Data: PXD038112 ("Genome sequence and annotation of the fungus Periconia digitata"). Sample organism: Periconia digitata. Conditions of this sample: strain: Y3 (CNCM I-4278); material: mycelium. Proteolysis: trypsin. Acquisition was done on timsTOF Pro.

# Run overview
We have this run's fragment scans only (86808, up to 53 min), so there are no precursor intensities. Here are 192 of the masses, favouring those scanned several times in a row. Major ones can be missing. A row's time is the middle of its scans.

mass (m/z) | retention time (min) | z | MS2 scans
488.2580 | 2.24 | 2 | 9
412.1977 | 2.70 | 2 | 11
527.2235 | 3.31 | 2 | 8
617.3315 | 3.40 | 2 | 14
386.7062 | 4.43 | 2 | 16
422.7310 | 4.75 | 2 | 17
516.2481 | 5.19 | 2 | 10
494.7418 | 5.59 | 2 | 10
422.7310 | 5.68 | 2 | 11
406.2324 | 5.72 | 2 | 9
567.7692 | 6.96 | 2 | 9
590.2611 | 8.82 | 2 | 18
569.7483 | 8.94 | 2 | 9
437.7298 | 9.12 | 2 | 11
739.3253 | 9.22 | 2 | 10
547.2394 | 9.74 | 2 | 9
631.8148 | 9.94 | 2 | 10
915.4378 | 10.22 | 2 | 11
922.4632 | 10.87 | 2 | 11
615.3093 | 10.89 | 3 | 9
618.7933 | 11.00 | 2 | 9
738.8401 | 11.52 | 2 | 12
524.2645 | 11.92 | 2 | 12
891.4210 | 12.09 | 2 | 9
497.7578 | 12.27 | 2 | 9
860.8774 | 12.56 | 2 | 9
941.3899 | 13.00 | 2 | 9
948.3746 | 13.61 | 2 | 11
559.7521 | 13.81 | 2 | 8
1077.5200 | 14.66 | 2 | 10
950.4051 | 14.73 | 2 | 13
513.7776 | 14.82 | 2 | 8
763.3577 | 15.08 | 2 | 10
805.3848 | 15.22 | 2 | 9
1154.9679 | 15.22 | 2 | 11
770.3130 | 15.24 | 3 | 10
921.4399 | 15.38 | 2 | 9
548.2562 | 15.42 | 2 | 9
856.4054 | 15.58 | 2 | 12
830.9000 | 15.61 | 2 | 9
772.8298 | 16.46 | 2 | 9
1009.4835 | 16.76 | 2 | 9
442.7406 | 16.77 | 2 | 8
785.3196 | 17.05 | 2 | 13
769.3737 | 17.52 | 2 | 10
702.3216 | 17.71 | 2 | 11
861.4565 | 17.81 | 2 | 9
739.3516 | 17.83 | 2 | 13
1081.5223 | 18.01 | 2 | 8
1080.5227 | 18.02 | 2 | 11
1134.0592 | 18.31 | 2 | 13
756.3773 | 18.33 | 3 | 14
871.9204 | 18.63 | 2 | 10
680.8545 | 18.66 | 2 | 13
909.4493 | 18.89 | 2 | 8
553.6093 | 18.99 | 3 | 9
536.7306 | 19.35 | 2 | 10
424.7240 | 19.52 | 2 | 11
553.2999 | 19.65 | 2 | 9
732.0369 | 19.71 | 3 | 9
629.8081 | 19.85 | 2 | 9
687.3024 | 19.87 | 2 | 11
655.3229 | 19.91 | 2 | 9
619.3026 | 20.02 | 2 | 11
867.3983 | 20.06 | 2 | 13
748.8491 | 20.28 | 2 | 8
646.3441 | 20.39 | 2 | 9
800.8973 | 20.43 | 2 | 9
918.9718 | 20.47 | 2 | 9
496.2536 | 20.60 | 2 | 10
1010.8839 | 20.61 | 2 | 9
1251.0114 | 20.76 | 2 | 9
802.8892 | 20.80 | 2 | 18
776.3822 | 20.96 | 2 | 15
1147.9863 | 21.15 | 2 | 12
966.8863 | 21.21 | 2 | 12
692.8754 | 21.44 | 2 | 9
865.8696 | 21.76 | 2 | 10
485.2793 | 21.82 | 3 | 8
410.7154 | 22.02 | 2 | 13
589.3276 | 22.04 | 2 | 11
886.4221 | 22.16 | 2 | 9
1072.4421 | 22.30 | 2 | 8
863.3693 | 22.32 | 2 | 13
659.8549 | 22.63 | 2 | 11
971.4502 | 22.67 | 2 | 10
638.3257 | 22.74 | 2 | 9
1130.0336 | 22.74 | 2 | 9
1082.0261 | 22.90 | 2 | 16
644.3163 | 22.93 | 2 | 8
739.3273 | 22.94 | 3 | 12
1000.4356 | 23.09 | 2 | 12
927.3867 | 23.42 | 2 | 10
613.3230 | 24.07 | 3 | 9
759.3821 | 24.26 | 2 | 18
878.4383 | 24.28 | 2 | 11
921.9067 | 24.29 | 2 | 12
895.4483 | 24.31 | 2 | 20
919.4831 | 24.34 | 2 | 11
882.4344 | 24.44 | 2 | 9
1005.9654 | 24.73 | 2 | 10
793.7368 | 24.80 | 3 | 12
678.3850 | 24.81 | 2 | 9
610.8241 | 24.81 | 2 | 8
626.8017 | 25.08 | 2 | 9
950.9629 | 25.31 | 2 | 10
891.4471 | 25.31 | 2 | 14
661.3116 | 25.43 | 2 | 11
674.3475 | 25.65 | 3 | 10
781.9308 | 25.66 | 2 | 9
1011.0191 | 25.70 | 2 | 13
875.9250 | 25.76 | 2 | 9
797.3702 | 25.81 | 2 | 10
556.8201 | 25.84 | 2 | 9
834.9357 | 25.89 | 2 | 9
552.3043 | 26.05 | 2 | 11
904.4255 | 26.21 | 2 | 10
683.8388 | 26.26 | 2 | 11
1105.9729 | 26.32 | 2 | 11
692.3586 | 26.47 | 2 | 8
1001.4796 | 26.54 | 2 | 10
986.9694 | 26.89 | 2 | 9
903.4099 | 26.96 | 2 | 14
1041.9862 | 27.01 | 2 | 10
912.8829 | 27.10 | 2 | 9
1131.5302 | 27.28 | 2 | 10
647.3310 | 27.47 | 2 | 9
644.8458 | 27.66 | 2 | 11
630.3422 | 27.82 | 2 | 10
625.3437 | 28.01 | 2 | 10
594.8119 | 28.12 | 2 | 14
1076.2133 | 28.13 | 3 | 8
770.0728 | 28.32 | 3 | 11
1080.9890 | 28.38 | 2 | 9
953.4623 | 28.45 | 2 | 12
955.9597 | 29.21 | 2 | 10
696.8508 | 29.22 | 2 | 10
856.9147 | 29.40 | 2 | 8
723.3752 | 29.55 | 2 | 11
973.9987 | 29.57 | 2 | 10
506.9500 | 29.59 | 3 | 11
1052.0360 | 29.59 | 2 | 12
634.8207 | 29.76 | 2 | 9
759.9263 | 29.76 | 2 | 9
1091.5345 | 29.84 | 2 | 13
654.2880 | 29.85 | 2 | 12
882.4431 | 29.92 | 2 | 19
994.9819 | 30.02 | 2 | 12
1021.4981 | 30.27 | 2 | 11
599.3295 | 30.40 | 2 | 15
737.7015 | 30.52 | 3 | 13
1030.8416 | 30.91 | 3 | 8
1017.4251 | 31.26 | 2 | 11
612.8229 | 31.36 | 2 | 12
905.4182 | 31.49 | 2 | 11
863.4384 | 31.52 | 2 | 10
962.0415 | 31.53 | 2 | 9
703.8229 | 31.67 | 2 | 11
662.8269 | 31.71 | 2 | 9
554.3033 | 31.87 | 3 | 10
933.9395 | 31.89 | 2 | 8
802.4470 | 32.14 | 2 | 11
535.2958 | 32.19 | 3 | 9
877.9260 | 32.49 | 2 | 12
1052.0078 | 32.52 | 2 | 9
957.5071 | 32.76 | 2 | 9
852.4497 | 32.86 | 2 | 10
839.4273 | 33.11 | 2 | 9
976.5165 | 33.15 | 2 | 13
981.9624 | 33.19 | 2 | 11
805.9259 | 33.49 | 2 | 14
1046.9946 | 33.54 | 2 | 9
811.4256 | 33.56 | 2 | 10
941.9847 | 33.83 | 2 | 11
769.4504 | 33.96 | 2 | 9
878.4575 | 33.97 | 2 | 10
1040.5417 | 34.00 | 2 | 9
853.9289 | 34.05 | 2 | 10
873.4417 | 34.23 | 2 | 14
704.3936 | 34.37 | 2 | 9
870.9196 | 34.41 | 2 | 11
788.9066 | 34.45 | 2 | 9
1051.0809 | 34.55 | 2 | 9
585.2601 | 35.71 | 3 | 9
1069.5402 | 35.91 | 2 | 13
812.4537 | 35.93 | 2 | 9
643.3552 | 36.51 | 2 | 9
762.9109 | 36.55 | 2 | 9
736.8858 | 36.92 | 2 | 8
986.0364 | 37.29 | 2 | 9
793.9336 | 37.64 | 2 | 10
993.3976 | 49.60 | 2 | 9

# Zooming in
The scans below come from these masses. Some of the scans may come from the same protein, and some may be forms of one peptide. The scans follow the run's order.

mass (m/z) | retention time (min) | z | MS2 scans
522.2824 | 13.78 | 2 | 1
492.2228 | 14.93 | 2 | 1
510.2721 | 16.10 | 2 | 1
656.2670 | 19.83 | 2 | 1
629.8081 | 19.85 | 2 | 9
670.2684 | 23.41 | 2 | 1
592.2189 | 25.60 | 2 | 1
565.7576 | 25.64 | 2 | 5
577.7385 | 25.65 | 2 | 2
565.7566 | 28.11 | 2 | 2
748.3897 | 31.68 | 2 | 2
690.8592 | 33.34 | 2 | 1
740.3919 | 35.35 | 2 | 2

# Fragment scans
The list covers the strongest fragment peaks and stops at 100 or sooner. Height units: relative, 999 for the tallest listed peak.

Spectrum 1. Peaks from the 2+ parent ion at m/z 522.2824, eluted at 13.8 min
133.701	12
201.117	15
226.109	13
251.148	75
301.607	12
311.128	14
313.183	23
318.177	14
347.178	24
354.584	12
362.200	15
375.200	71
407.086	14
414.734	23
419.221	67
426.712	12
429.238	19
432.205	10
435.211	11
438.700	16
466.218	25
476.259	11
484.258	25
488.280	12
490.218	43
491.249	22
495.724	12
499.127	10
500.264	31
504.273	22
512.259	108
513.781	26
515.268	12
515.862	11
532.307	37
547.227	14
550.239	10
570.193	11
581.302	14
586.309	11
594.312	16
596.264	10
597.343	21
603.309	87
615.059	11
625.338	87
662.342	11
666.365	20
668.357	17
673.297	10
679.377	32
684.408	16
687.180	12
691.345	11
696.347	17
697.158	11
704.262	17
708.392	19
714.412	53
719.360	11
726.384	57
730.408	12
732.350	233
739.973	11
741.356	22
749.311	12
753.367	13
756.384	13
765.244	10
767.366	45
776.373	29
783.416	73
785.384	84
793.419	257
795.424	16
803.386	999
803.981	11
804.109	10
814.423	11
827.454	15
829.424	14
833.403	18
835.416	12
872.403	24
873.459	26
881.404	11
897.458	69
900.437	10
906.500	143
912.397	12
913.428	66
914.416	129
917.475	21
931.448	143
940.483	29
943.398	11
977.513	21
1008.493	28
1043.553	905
First choice: HLNFITGNK (99%)
Labelled peaks: 318.177 = y(3) | 419.221 = y(4) | 532.307 = y(5) | 679.377 = y(6) | 793.419 = y(7) | 906.500 = y(8) | 251.148 = b(2) | 512.259 = b(4) | 625.338 = b(5) | 726.384 = b(6) | 783.416 = b(7) | 897.458 = b(8) | 662.342 = y(6)-17 | 347.178 = b(3)-18 | 708.392 = b(6)-18 | 513.781 = precursor-17^2 | 1043.553 = precursor
Apparently also in the isolation window: IQAELDEAR/2 at m/z 522.76, with 313.183 = b(3) | 375.200 = y(3) | 603.309 = y(5) | 732.350 = y(6) | 803.386 = y(7) | 931.448 = y(8)

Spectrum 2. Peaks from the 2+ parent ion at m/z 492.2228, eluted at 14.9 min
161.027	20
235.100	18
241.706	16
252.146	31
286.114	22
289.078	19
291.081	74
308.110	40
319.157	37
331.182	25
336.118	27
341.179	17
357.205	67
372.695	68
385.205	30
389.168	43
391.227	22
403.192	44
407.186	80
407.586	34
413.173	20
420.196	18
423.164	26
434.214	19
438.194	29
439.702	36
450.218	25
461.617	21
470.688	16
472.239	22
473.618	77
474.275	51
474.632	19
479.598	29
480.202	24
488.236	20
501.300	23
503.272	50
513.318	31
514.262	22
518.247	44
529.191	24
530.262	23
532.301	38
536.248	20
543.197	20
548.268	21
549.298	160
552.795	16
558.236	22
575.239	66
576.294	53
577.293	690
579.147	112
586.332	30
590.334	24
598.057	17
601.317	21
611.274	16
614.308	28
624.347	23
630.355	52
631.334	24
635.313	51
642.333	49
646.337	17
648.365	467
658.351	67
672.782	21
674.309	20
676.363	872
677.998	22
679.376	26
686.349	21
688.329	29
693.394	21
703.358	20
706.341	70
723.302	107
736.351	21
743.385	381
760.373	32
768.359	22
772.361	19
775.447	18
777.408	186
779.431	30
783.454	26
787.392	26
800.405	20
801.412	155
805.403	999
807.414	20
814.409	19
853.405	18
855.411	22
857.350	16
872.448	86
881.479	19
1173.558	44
First choice: KYDGIVEC[Carbamidomethyl] (55%)
Labelled peaks: 407.186 = b(3) | 577.293 = b(5) | 676.363 = b(6) | 805.403 = b(7) | 658.351 = b(6)-18 | 787.392 = b(7)-18 | 336.118 = internal-YDG | 385.205 = internal-DGIV

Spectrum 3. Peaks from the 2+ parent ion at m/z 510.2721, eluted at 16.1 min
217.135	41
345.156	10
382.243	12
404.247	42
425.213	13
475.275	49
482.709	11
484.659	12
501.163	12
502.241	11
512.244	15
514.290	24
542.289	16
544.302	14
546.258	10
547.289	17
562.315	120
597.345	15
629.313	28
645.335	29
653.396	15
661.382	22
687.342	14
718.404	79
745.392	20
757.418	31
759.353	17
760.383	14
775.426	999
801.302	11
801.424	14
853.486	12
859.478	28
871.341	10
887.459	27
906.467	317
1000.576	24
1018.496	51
First choice: LMGGVSAAVSK (99%)
Labelled peaks: 404.247 = y(4) | 562.315 = y(6) | 661.382 = y(7) | 718.404 = y(8) | 775.426 = y(9) | 906.467 = y(10) | 687.342 = b(8) | 544.302 = y(6)-18 | 757.418 = y(9)-18 | 217.135 = a(2) | 345.156 = internal-MGGV

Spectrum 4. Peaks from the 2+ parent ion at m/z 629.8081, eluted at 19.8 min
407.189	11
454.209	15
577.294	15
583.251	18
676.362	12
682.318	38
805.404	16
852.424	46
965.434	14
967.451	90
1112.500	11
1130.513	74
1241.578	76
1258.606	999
First choice: KYDGIVEC[Carbamidomethyl]FK (99%)
Labelled peaks: 454.209 = y(3) | 583.251 = y(4) | 682.318 = y(5) | 852.424 = y(7) | 967.451 = y(8) | 1130.513 = y(9) | 407.189 = b(3) | 577.294 = b(5) | 676.362 = b(6) | 805.404 = b(7) | 965.434 = b(8) | 1112.500 = b(9) | 1258.606 = precursor

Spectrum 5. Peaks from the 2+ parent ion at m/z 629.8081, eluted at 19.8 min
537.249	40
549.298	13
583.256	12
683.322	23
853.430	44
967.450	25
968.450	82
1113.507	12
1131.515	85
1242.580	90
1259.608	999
First choice: KYDGIVEC[Carbamidomethyl]FK (60%)
Labelled peaks: 583.256 = y(4) | 967.450 = y(8) | 1113.507 = y(9)-17

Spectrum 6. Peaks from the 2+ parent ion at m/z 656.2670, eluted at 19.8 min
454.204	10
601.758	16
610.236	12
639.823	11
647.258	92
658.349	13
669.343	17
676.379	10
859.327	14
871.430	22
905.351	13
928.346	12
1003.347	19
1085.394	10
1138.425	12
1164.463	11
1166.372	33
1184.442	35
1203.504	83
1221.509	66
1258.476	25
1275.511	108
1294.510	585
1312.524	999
First choice: KYDGIVEC[Carbamidomethyl]FK and an iron(III) ion in place of three protons (+52.911 Da), position not fixed by the fragments (40%)
Labelled peaks: 454.204 = y(3) | 905.351 = y(7) | 676.379 = b(6) | 1003.347 = y(8)-17 | 658.349 = b(6)-18 | 647.258 = precursor-18^2

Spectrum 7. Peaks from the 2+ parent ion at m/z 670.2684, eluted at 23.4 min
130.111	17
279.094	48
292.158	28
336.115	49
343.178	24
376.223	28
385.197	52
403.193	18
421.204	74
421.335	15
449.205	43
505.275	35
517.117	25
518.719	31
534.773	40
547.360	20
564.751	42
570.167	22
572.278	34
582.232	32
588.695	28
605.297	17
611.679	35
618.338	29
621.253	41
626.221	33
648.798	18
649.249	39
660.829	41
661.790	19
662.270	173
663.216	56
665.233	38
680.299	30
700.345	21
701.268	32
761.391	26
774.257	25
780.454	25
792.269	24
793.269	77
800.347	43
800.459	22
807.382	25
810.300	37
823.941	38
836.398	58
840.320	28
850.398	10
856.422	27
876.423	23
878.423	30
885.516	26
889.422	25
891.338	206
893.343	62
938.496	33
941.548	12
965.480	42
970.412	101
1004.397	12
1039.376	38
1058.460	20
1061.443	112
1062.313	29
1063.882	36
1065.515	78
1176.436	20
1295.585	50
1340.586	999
First choice: YDGIVEC[Carbamidomethyl]FKR and an iron(III) ion in place of three protons (+52.911 Da), position not fixed by the fragments (40%)
Labelled peaks: 792.269 = y(5) | 891.338 = y(6) | 1061.443 = y(8) | 449.205 = b(4) | 774.257 = y(5)-18

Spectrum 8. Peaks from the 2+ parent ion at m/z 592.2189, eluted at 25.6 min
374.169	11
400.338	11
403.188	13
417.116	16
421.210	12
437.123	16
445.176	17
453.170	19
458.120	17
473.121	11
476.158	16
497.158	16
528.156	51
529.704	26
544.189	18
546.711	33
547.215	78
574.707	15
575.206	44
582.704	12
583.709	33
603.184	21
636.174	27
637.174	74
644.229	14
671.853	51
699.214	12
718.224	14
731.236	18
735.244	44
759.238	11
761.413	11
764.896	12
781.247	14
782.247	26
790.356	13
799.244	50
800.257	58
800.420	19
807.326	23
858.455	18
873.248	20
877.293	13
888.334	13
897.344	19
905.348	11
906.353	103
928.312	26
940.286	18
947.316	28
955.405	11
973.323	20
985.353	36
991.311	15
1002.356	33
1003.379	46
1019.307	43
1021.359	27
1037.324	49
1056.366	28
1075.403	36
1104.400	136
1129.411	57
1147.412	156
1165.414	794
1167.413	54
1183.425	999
First choice: YDGIVEC[Carbamidomethyl]FK plus an iron(III) ion in place of three protons (+52.911 Da), site not determined (40%)
Labelled peaks: 636.174 = y(4) | 735.244 = y(5) | 905.348 = y(7) | 453.170 = y(7)^2 | 1037.324 = b(8) | 718.224 = y(5)-17 | 888.334 = y(7)-17 | 1002.356 = y(8)-18 | 1019.307 = b(8)-18 | 583.709 = precursor-17^2

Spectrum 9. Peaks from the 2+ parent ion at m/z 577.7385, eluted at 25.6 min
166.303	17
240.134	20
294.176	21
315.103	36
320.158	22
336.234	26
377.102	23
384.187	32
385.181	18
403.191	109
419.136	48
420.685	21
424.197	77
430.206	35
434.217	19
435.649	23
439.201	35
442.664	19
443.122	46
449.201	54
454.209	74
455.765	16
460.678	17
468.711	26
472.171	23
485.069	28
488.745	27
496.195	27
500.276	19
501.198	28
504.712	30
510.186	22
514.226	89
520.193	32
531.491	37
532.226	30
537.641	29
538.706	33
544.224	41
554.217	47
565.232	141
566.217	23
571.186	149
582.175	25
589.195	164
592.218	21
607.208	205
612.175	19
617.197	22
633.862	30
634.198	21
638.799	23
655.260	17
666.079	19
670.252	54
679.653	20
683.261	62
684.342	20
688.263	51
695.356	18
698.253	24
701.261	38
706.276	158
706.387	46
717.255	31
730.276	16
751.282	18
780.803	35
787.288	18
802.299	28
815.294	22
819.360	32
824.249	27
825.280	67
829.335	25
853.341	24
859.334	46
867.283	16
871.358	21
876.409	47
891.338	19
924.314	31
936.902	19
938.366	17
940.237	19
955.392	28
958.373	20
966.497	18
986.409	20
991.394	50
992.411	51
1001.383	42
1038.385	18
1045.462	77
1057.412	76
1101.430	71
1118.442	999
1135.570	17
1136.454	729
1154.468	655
First choice: YDGIVEC[Carbamidomethyl]FK and an aluminium ion in place of three protons (+23.958 Da), position not fixed by the fragments (40%)
Labelled peaks: 294.176 = y(2) | 454.209 = y(3) | 607.208 = y(4) | 706.276 = y(5) | 819.360 = y(6) | 991.394 = y(8) | 449.201 = b(4) | 701.261 = b(6) | 589.195 = y(4)-18 | 688.263 = y(5)-18 | 683.261 = b(6)-18 | 1154.468 = precursor

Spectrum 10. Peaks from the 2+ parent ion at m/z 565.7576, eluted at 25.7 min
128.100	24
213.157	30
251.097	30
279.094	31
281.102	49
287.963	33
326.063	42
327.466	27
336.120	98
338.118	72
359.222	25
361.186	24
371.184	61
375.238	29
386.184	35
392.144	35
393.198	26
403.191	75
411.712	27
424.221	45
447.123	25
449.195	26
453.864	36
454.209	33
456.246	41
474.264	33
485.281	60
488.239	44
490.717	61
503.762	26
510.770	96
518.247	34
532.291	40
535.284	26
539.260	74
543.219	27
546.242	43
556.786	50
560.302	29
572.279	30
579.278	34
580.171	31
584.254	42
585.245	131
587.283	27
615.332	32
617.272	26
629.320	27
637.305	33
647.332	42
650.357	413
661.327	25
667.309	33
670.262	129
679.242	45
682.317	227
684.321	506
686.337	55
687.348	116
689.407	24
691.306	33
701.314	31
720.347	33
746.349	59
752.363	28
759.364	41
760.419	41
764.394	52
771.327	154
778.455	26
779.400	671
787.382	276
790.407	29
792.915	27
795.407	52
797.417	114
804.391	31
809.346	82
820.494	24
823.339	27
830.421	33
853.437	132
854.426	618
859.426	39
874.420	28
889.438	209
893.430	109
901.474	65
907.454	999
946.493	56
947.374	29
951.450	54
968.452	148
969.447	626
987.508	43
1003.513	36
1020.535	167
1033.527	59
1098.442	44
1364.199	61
Compared with scan 4, this peptide measures about 128.10 Da lighter. Recurring here: that scan's y(3) and y(5). Moved by the same mass: that scan's b(3) to 279.094 (b(2) here), b(5) to 449.195 (b(4) here).
First choice: YDGIVEC[Carbamidomethyl]FK (90%)
Labelled peaks: 454.209 = y(3) | 682.317 = y(5) | 795.407 = y(6) | 279.094 = b(2) | 336.120 = b(3) | 449.195 = b(4) | 251.097 = a(2)

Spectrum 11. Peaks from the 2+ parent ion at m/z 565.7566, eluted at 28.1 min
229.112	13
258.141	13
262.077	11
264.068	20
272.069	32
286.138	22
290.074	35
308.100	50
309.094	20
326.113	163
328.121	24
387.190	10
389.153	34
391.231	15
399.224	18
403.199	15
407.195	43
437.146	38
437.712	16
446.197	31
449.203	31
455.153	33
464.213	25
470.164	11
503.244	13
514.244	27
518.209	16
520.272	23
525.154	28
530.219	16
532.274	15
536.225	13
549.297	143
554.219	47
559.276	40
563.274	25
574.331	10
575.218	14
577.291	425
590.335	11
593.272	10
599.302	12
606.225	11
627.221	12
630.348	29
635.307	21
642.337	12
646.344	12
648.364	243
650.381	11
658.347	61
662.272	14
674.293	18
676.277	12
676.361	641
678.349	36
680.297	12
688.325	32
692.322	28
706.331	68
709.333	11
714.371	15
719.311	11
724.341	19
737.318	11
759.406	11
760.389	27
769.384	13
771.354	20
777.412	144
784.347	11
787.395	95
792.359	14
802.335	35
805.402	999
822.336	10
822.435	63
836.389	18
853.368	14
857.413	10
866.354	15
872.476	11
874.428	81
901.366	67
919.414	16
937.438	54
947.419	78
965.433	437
Relative to scan 4, the neutral mass is about 128.10 Da lighter. Shared peaks include scan 4's b(3), b(5), b(6), b(7) and b(8). Shifted by that mass: that scan's y(3) to 326.113 (y(2) here), y(4) to 455.153 (y(3) here), y(5) to 554.219 (y(4) here).
First choice: KYDGIVEC[Carbamidomethyl]F (99%)
Labelled peaks: 326.113 = y(2) | 455.153 = y(3) | 554.219 = y(4) | 724.341 = y(6) | 407.195 = b(3) | 464.213 = b(4) | 577.291 = b(5) | 676.361 = b(6) | 805.402 = b(7) | 403.199 = b(7)^2 | 965.433 = b(8) | 437.146 = y(3)-18 | 536.225 = y(4)-18 | 706.331 = y(6)-18 | 446.197 = b(4)-18 | 559.276 = b(5)-18 | 658.347 = b(6)-18 | 787.395 = b(7)-18 | 947.419 = b(8)-18 | 549.297 = a(5) | 648.364 = a(6) | 777.412 = a(7) | 937.438 = a(8) | 286.138 = internal-DGI

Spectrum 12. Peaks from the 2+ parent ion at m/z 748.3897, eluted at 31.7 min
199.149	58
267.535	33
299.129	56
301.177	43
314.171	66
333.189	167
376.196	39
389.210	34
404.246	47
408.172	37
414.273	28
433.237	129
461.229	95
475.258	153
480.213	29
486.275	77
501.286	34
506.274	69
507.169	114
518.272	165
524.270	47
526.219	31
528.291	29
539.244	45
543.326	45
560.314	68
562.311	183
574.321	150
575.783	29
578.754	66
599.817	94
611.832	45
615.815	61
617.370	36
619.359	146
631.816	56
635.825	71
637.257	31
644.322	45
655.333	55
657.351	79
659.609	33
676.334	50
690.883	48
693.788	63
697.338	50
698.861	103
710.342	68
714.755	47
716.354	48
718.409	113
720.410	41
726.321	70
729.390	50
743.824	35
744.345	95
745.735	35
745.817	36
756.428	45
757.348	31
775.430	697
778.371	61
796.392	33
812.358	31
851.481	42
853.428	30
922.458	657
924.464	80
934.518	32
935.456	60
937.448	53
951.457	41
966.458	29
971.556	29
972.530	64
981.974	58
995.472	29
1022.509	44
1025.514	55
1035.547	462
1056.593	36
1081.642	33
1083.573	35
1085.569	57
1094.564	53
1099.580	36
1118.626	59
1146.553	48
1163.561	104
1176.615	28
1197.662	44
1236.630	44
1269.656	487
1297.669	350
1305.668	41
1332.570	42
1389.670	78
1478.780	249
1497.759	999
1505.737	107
Relative to scan 3, the neutral mass is about 476.24 Da heavier. The peaks in common include scan 3's y(4), y(6), y(8) and y(9). Moved by the same mass: scan 3's b(8) to 1163.561 (b(12) here).
First choice: VVDFLM[Oxidation]GGVSAAVSK (99%)
Labelled peaks: 404.246 = y(4) | 562.311 = y(6) | 718.409 = y(8) | 775.430 = y(9) | 922.458 = y(10) | 1035.547 = y(11) | 518.272 = y(11)^2 | 1297.669 = y(13) | 698.861 = y(14)^2 | 314.171 = b(3) | 574.321 = b(5) | 778.371 = b(7) | 1163.561 = b(12) | 486.275 = y(11)-64^2 | 1099.580 = b(12)-64

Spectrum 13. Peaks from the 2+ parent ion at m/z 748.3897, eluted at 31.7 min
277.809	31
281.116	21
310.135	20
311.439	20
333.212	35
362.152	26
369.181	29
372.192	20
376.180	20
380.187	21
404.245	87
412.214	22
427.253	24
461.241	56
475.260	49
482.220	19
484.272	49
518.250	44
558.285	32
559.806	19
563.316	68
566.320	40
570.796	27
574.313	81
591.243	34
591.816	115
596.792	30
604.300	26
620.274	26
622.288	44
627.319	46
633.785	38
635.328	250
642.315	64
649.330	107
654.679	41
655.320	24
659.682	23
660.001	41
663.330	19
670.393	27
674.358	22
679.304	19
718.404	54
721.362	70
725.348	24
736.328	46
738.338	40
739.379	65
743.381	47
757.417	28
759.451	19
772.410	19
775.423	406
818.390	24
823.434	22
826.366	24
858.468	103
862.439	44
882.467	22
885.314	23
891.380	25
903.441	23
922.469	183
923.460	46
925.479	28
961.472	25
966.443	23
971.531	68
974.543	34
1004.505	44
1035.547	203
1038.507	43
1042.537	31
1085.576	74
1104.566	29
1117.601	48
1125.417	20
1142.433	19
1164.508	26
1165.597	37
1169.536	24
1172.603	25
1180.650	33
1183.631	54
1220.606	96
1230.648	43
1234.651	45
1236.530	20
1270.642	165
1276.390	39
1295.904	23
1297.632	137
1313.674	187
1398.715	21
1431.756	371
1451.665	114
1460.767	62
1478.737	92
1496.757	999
The same precursor as scan 12 and at about the same time. Recurring here: that scan's b(5), y(4), y(8), y(9), y(10) and y(11).
First choice: VVDFLM[Oxidation]GGVSAAVSK (99%)
Labelled peaks: 333.212 = y(3) | 404.245 = y(4) | 718.404 = y(8) | 775.423 = y(9) | 922.469 = y(10) | 1035.547 = y(11) | 591.816 = y(12)^2 | 1297.632 = y(13) | 649.330 = y(13)^2 | 461.241 = b(4) | 574.313 = b(5) | 721.362 = b(6) | 757.417 = y(9)-18 | 858.468 = y(10)-64 | 1165.597 = y(12)-17 | 739.379 = precursor-18^2

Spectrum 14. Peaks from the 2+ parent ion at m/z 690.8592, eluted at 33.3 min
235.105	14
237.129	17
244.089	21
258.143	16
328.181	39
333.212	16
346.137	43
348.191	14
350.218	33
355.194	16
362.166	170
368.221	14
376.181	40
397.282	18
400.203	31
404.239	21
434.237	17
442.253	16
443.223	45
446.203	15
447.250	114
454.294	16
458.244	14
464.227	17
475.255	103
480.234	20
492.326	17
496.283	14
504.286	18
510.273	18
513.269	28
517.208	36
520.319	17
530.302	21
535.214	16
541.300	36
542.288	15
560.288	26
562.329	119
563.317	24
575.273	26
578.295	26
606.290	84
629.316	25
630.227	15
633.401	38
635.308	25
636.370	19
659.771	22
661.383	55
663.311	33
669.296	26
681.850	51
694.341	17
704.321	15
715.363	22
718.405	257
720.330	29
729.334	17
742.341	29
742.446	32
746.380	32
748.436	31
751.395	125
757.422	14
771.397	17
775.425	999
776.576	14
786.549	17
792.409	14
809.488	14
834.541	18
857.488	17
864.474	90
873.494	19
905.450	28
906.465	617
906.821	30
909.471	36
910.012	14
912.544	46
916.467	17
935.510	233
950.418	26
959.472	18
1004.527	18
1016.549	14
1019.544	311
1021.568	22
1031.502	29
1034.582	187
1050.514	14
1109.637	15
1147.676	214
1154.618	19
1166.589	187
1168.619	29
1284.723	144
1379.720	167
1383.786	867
Relative to scan 3, this peptide measures about 361.17 Da heavier. Shared peaks include that scan's y(7), y(8), y(9) and y(10).
First choice: VDFLMGGVSAAVSK (99%)
Labelled peaks: 333.212 = y(3) | 661.383 = y(7) | 718.405 = y(8) | 775.425 = y(9) | 906.465 = y(10) | 1019.544 = y(11) | 510.273 = y(11)^2 | 362.166 = b(3) | 475.255 = b(4) | 606.290 = b(5) | 663.311 = b(6) | 720.330 = b(7) | 757.422 = y(9)-18 | 959.472 = b(10)-18 | 578.295 = a(5) | 681.850 = precursor-18^2 | 258.143 = internal-VSA | 376.181 = internal-DFL

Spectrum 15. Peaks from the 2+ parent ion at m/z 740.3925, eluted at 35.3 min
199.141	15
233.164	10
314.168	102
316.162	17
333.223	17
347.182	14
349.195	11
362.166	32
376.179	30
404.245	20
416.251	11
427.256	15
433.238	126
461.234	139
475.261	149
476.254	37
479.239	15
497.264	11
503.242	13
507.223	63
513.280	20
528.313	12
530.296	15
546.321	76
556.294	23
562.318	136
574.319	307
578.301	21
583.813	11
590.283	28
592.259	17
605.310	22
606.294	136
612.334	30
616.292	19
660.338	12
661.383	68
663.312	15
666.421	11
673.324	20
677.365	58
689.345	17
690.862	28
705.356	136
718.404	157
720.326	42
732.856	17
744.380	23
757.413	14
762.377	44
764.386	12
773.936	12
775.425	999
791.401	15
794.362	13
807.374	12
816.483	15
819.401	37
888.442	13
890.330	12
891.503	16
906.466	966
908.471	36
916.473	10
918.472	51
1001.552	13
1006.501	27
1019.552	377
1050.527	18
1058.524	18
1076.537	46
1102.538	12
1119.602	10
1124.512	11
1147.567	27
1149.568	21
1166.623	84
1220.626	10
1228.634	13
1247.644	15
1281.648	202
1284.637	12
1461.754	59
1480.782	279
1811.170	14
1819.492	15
Compared with scan 12, the neutral mass is about 15.99 Da lighter. The peaks in common include scan 12's b(3), b(5), y(4), y(6), y(8) and y(9). Moved by the same mass: that scan's b(7) to 762.377, b(12) to 1147.567, y(10) to 906.466, y(11) to 1019.552, y(13) to 1281.648.
First choice: VVDFLMGGVSAAVSK (99%)
Labelled peaks: 404.245 = y(4) | 562.318 = y(6) | 661.383 = y(7) | 718.404 = y(8) | 775.425 = y(9) | 906.466 = y(10) | 1019.552 = y(11) | 1166.623 = y(12) | 583.813 = y(12)^2 | 1281.648 = y(13) | 690.862 = y(14)^2 | 199.141 = b(2) | 314.168 = b(3) | 461.234 = b(4) | 574.319 = b(5) | 705.356 = b(6) | 762.377 = b(7) | 819.401 = b(8) | 918.472 = b(9) | 1076.537 = b(11) | 1147.567 = b(12) | 757.413 = y(9)-18 | 888.442 = y(10)-18 | 1001.552 = y(11)-18 | 1149.568 = y(12)-17 | 744.380 = b(7)-18 | 1058.524 = b(11)-18 | 1228.634 = b(13)-18 | 433.238 = a(4) | 546.321 = a(5) | 677.365 = a(6) | 791.401 = a(8) | 362.166 = internal-VDF | 507.223 = internal-DFLM

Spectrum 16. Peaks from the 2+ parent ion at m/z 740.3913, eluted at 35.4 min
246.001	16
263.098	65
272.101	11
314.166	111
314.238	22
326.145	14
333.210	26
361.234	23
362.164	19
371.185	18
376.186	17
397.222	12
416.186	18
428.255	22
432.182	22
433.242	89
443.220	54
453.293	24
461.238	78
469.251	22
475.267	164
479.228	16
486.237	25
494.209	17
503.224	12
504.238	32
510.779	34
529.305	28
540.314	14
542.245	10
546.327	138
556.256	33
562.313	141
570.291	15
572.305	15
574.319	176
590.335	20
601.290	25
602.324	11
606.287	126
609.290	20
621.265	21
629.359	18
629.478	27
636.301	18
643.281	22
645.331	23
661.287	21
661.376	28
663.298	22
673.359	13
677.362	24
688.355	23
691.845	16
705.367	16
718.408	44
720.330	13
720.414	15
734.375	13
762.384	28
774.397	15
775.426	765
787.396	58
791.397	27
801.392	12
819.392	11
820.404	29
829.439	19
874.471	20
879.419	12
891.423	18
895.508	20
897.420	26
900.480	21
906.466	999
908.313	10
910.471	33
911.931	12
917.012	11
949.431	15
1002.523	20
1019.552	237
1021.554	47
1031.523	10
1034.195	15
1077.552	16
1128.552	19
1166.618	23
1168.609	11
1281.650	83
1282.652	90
The same precursor as scan 15 and at about the same time. Shared peaks include scan 15's y(6), y(7), y(8), y(9), y(10), y(11), y(12) and y(13).
First choice: VVDFLMGGVSAAVSK (99%)
Labelled peaks: 333.210 = y(3) | 562.313 = y(6) | 661.376 = y(7) | 718.408 = y(8) | 775.426 = y(9) | 906.466 = y(10) | 1019.552 = y(11) | 1166.618 = y(12) | 1281.650 = y(13) | 314.166 = b(3) | 461.238 = b(4) | 574.319 = b(5) | 705.367 = b(6) | 762.384 = b(7) | 819.392 = b(8) | 1002.523 = y(11)-17 | 443.220 = b(4)-18 | 801.392 = b(8)-18 | 900.480 = b(9)-18 | 433.242 = a(4) | 546.327 = a(5) | 677.362 = a(6) | 376.186 = internal-DFL | 1282.652 = y(13) M+1

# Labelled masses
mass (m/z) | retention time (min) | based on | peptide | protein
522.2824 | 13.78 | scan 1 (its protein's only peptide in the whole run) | HLNFITGNK | Inosine triphosphate pyrophosphatase (A0A9W4UC77) (rests on one peptide)
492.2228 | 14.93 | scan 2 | KYDGIVEC[Carbamidomethyl] (uncertain) | ADP/ATP translocase (A0A9W4U8G7), if the peptide is right
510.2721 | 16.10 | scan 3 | LMGGVSAAVSK | ADP/ATP translocase (A0A9W4U8G7)
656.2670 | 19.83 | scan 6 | KYDGIVEC[Carbamidomethyl]FK with an iron(III) ion in place of three protons (+52.911 Da) (unlocalised) (only a guess) | ADP/ATP translocase (A0A9W4U8G7), if the peptide is right
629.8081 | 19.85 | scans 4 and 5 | KYDGIVEC[Carbamidomethyl]FK | ADP/ATP translocase (A0A9W4U8G7)
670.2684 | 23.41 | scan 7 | YDGIVEC[Carbamidomethyl]FKR, carrying an iron(III) ion in place of three protons (+52.911 Da) at an undetermined site (only a guess) | ADP/ATP translocase (A0A9W4U8G7), if the peptide is right
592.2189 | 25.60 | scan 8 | YDGIVEC[Carbamidomethyl]FK with an iron(III) ion in place of three protons (+52.911 Da); the site is not settled (only a guess) | ADP/ATP translocase (A0A9W4U8G7), if the peptide is right
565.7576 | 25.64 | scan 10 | YDGIVEC[Carbamidomethyl]FK | ADP/ATP translocase (A0A9W4U8G7)
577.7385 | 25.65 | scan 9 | YDGIVEC[Carbamidomethyl]FK with an aluminium ion in place of three protons (+23.958 Da) (unlocalised) (only a guess) | ADP/ATP translocase (A0A9W4U8G7), if the peptide is right
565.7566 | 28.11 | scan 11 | KYDGIVEC[Carbamidomethyl]F | ADP/ATP translocase (A0A9W4U8G7)
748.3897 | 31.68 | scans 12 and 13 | VVDFLM[Oxidation]GGVSAAVSK | ADP/ATP translocase (A0A9W4U8G7)
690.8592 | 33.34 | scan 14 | VDFLMGGVSAAVSK | ADP/ATP translocase (A0A9W4U8G7)
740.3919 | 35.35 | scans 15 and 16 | VVDFLMGGVSAAVSK | ADP/ATP translocase (A0A9W4U8G7)

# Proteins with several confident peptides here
- Scans 3, 4, 10, 11, 12, 13, 14, 15 and 16: 6 peptides of ADP/ATP translocase (PDIGIT_LOCUS3987, A0A9W4U8G7). These scans cover residues 15-29 and 57-66 of its 310 residues. Scans 2, 5, 6, 7, 8 and 9 may belong here too.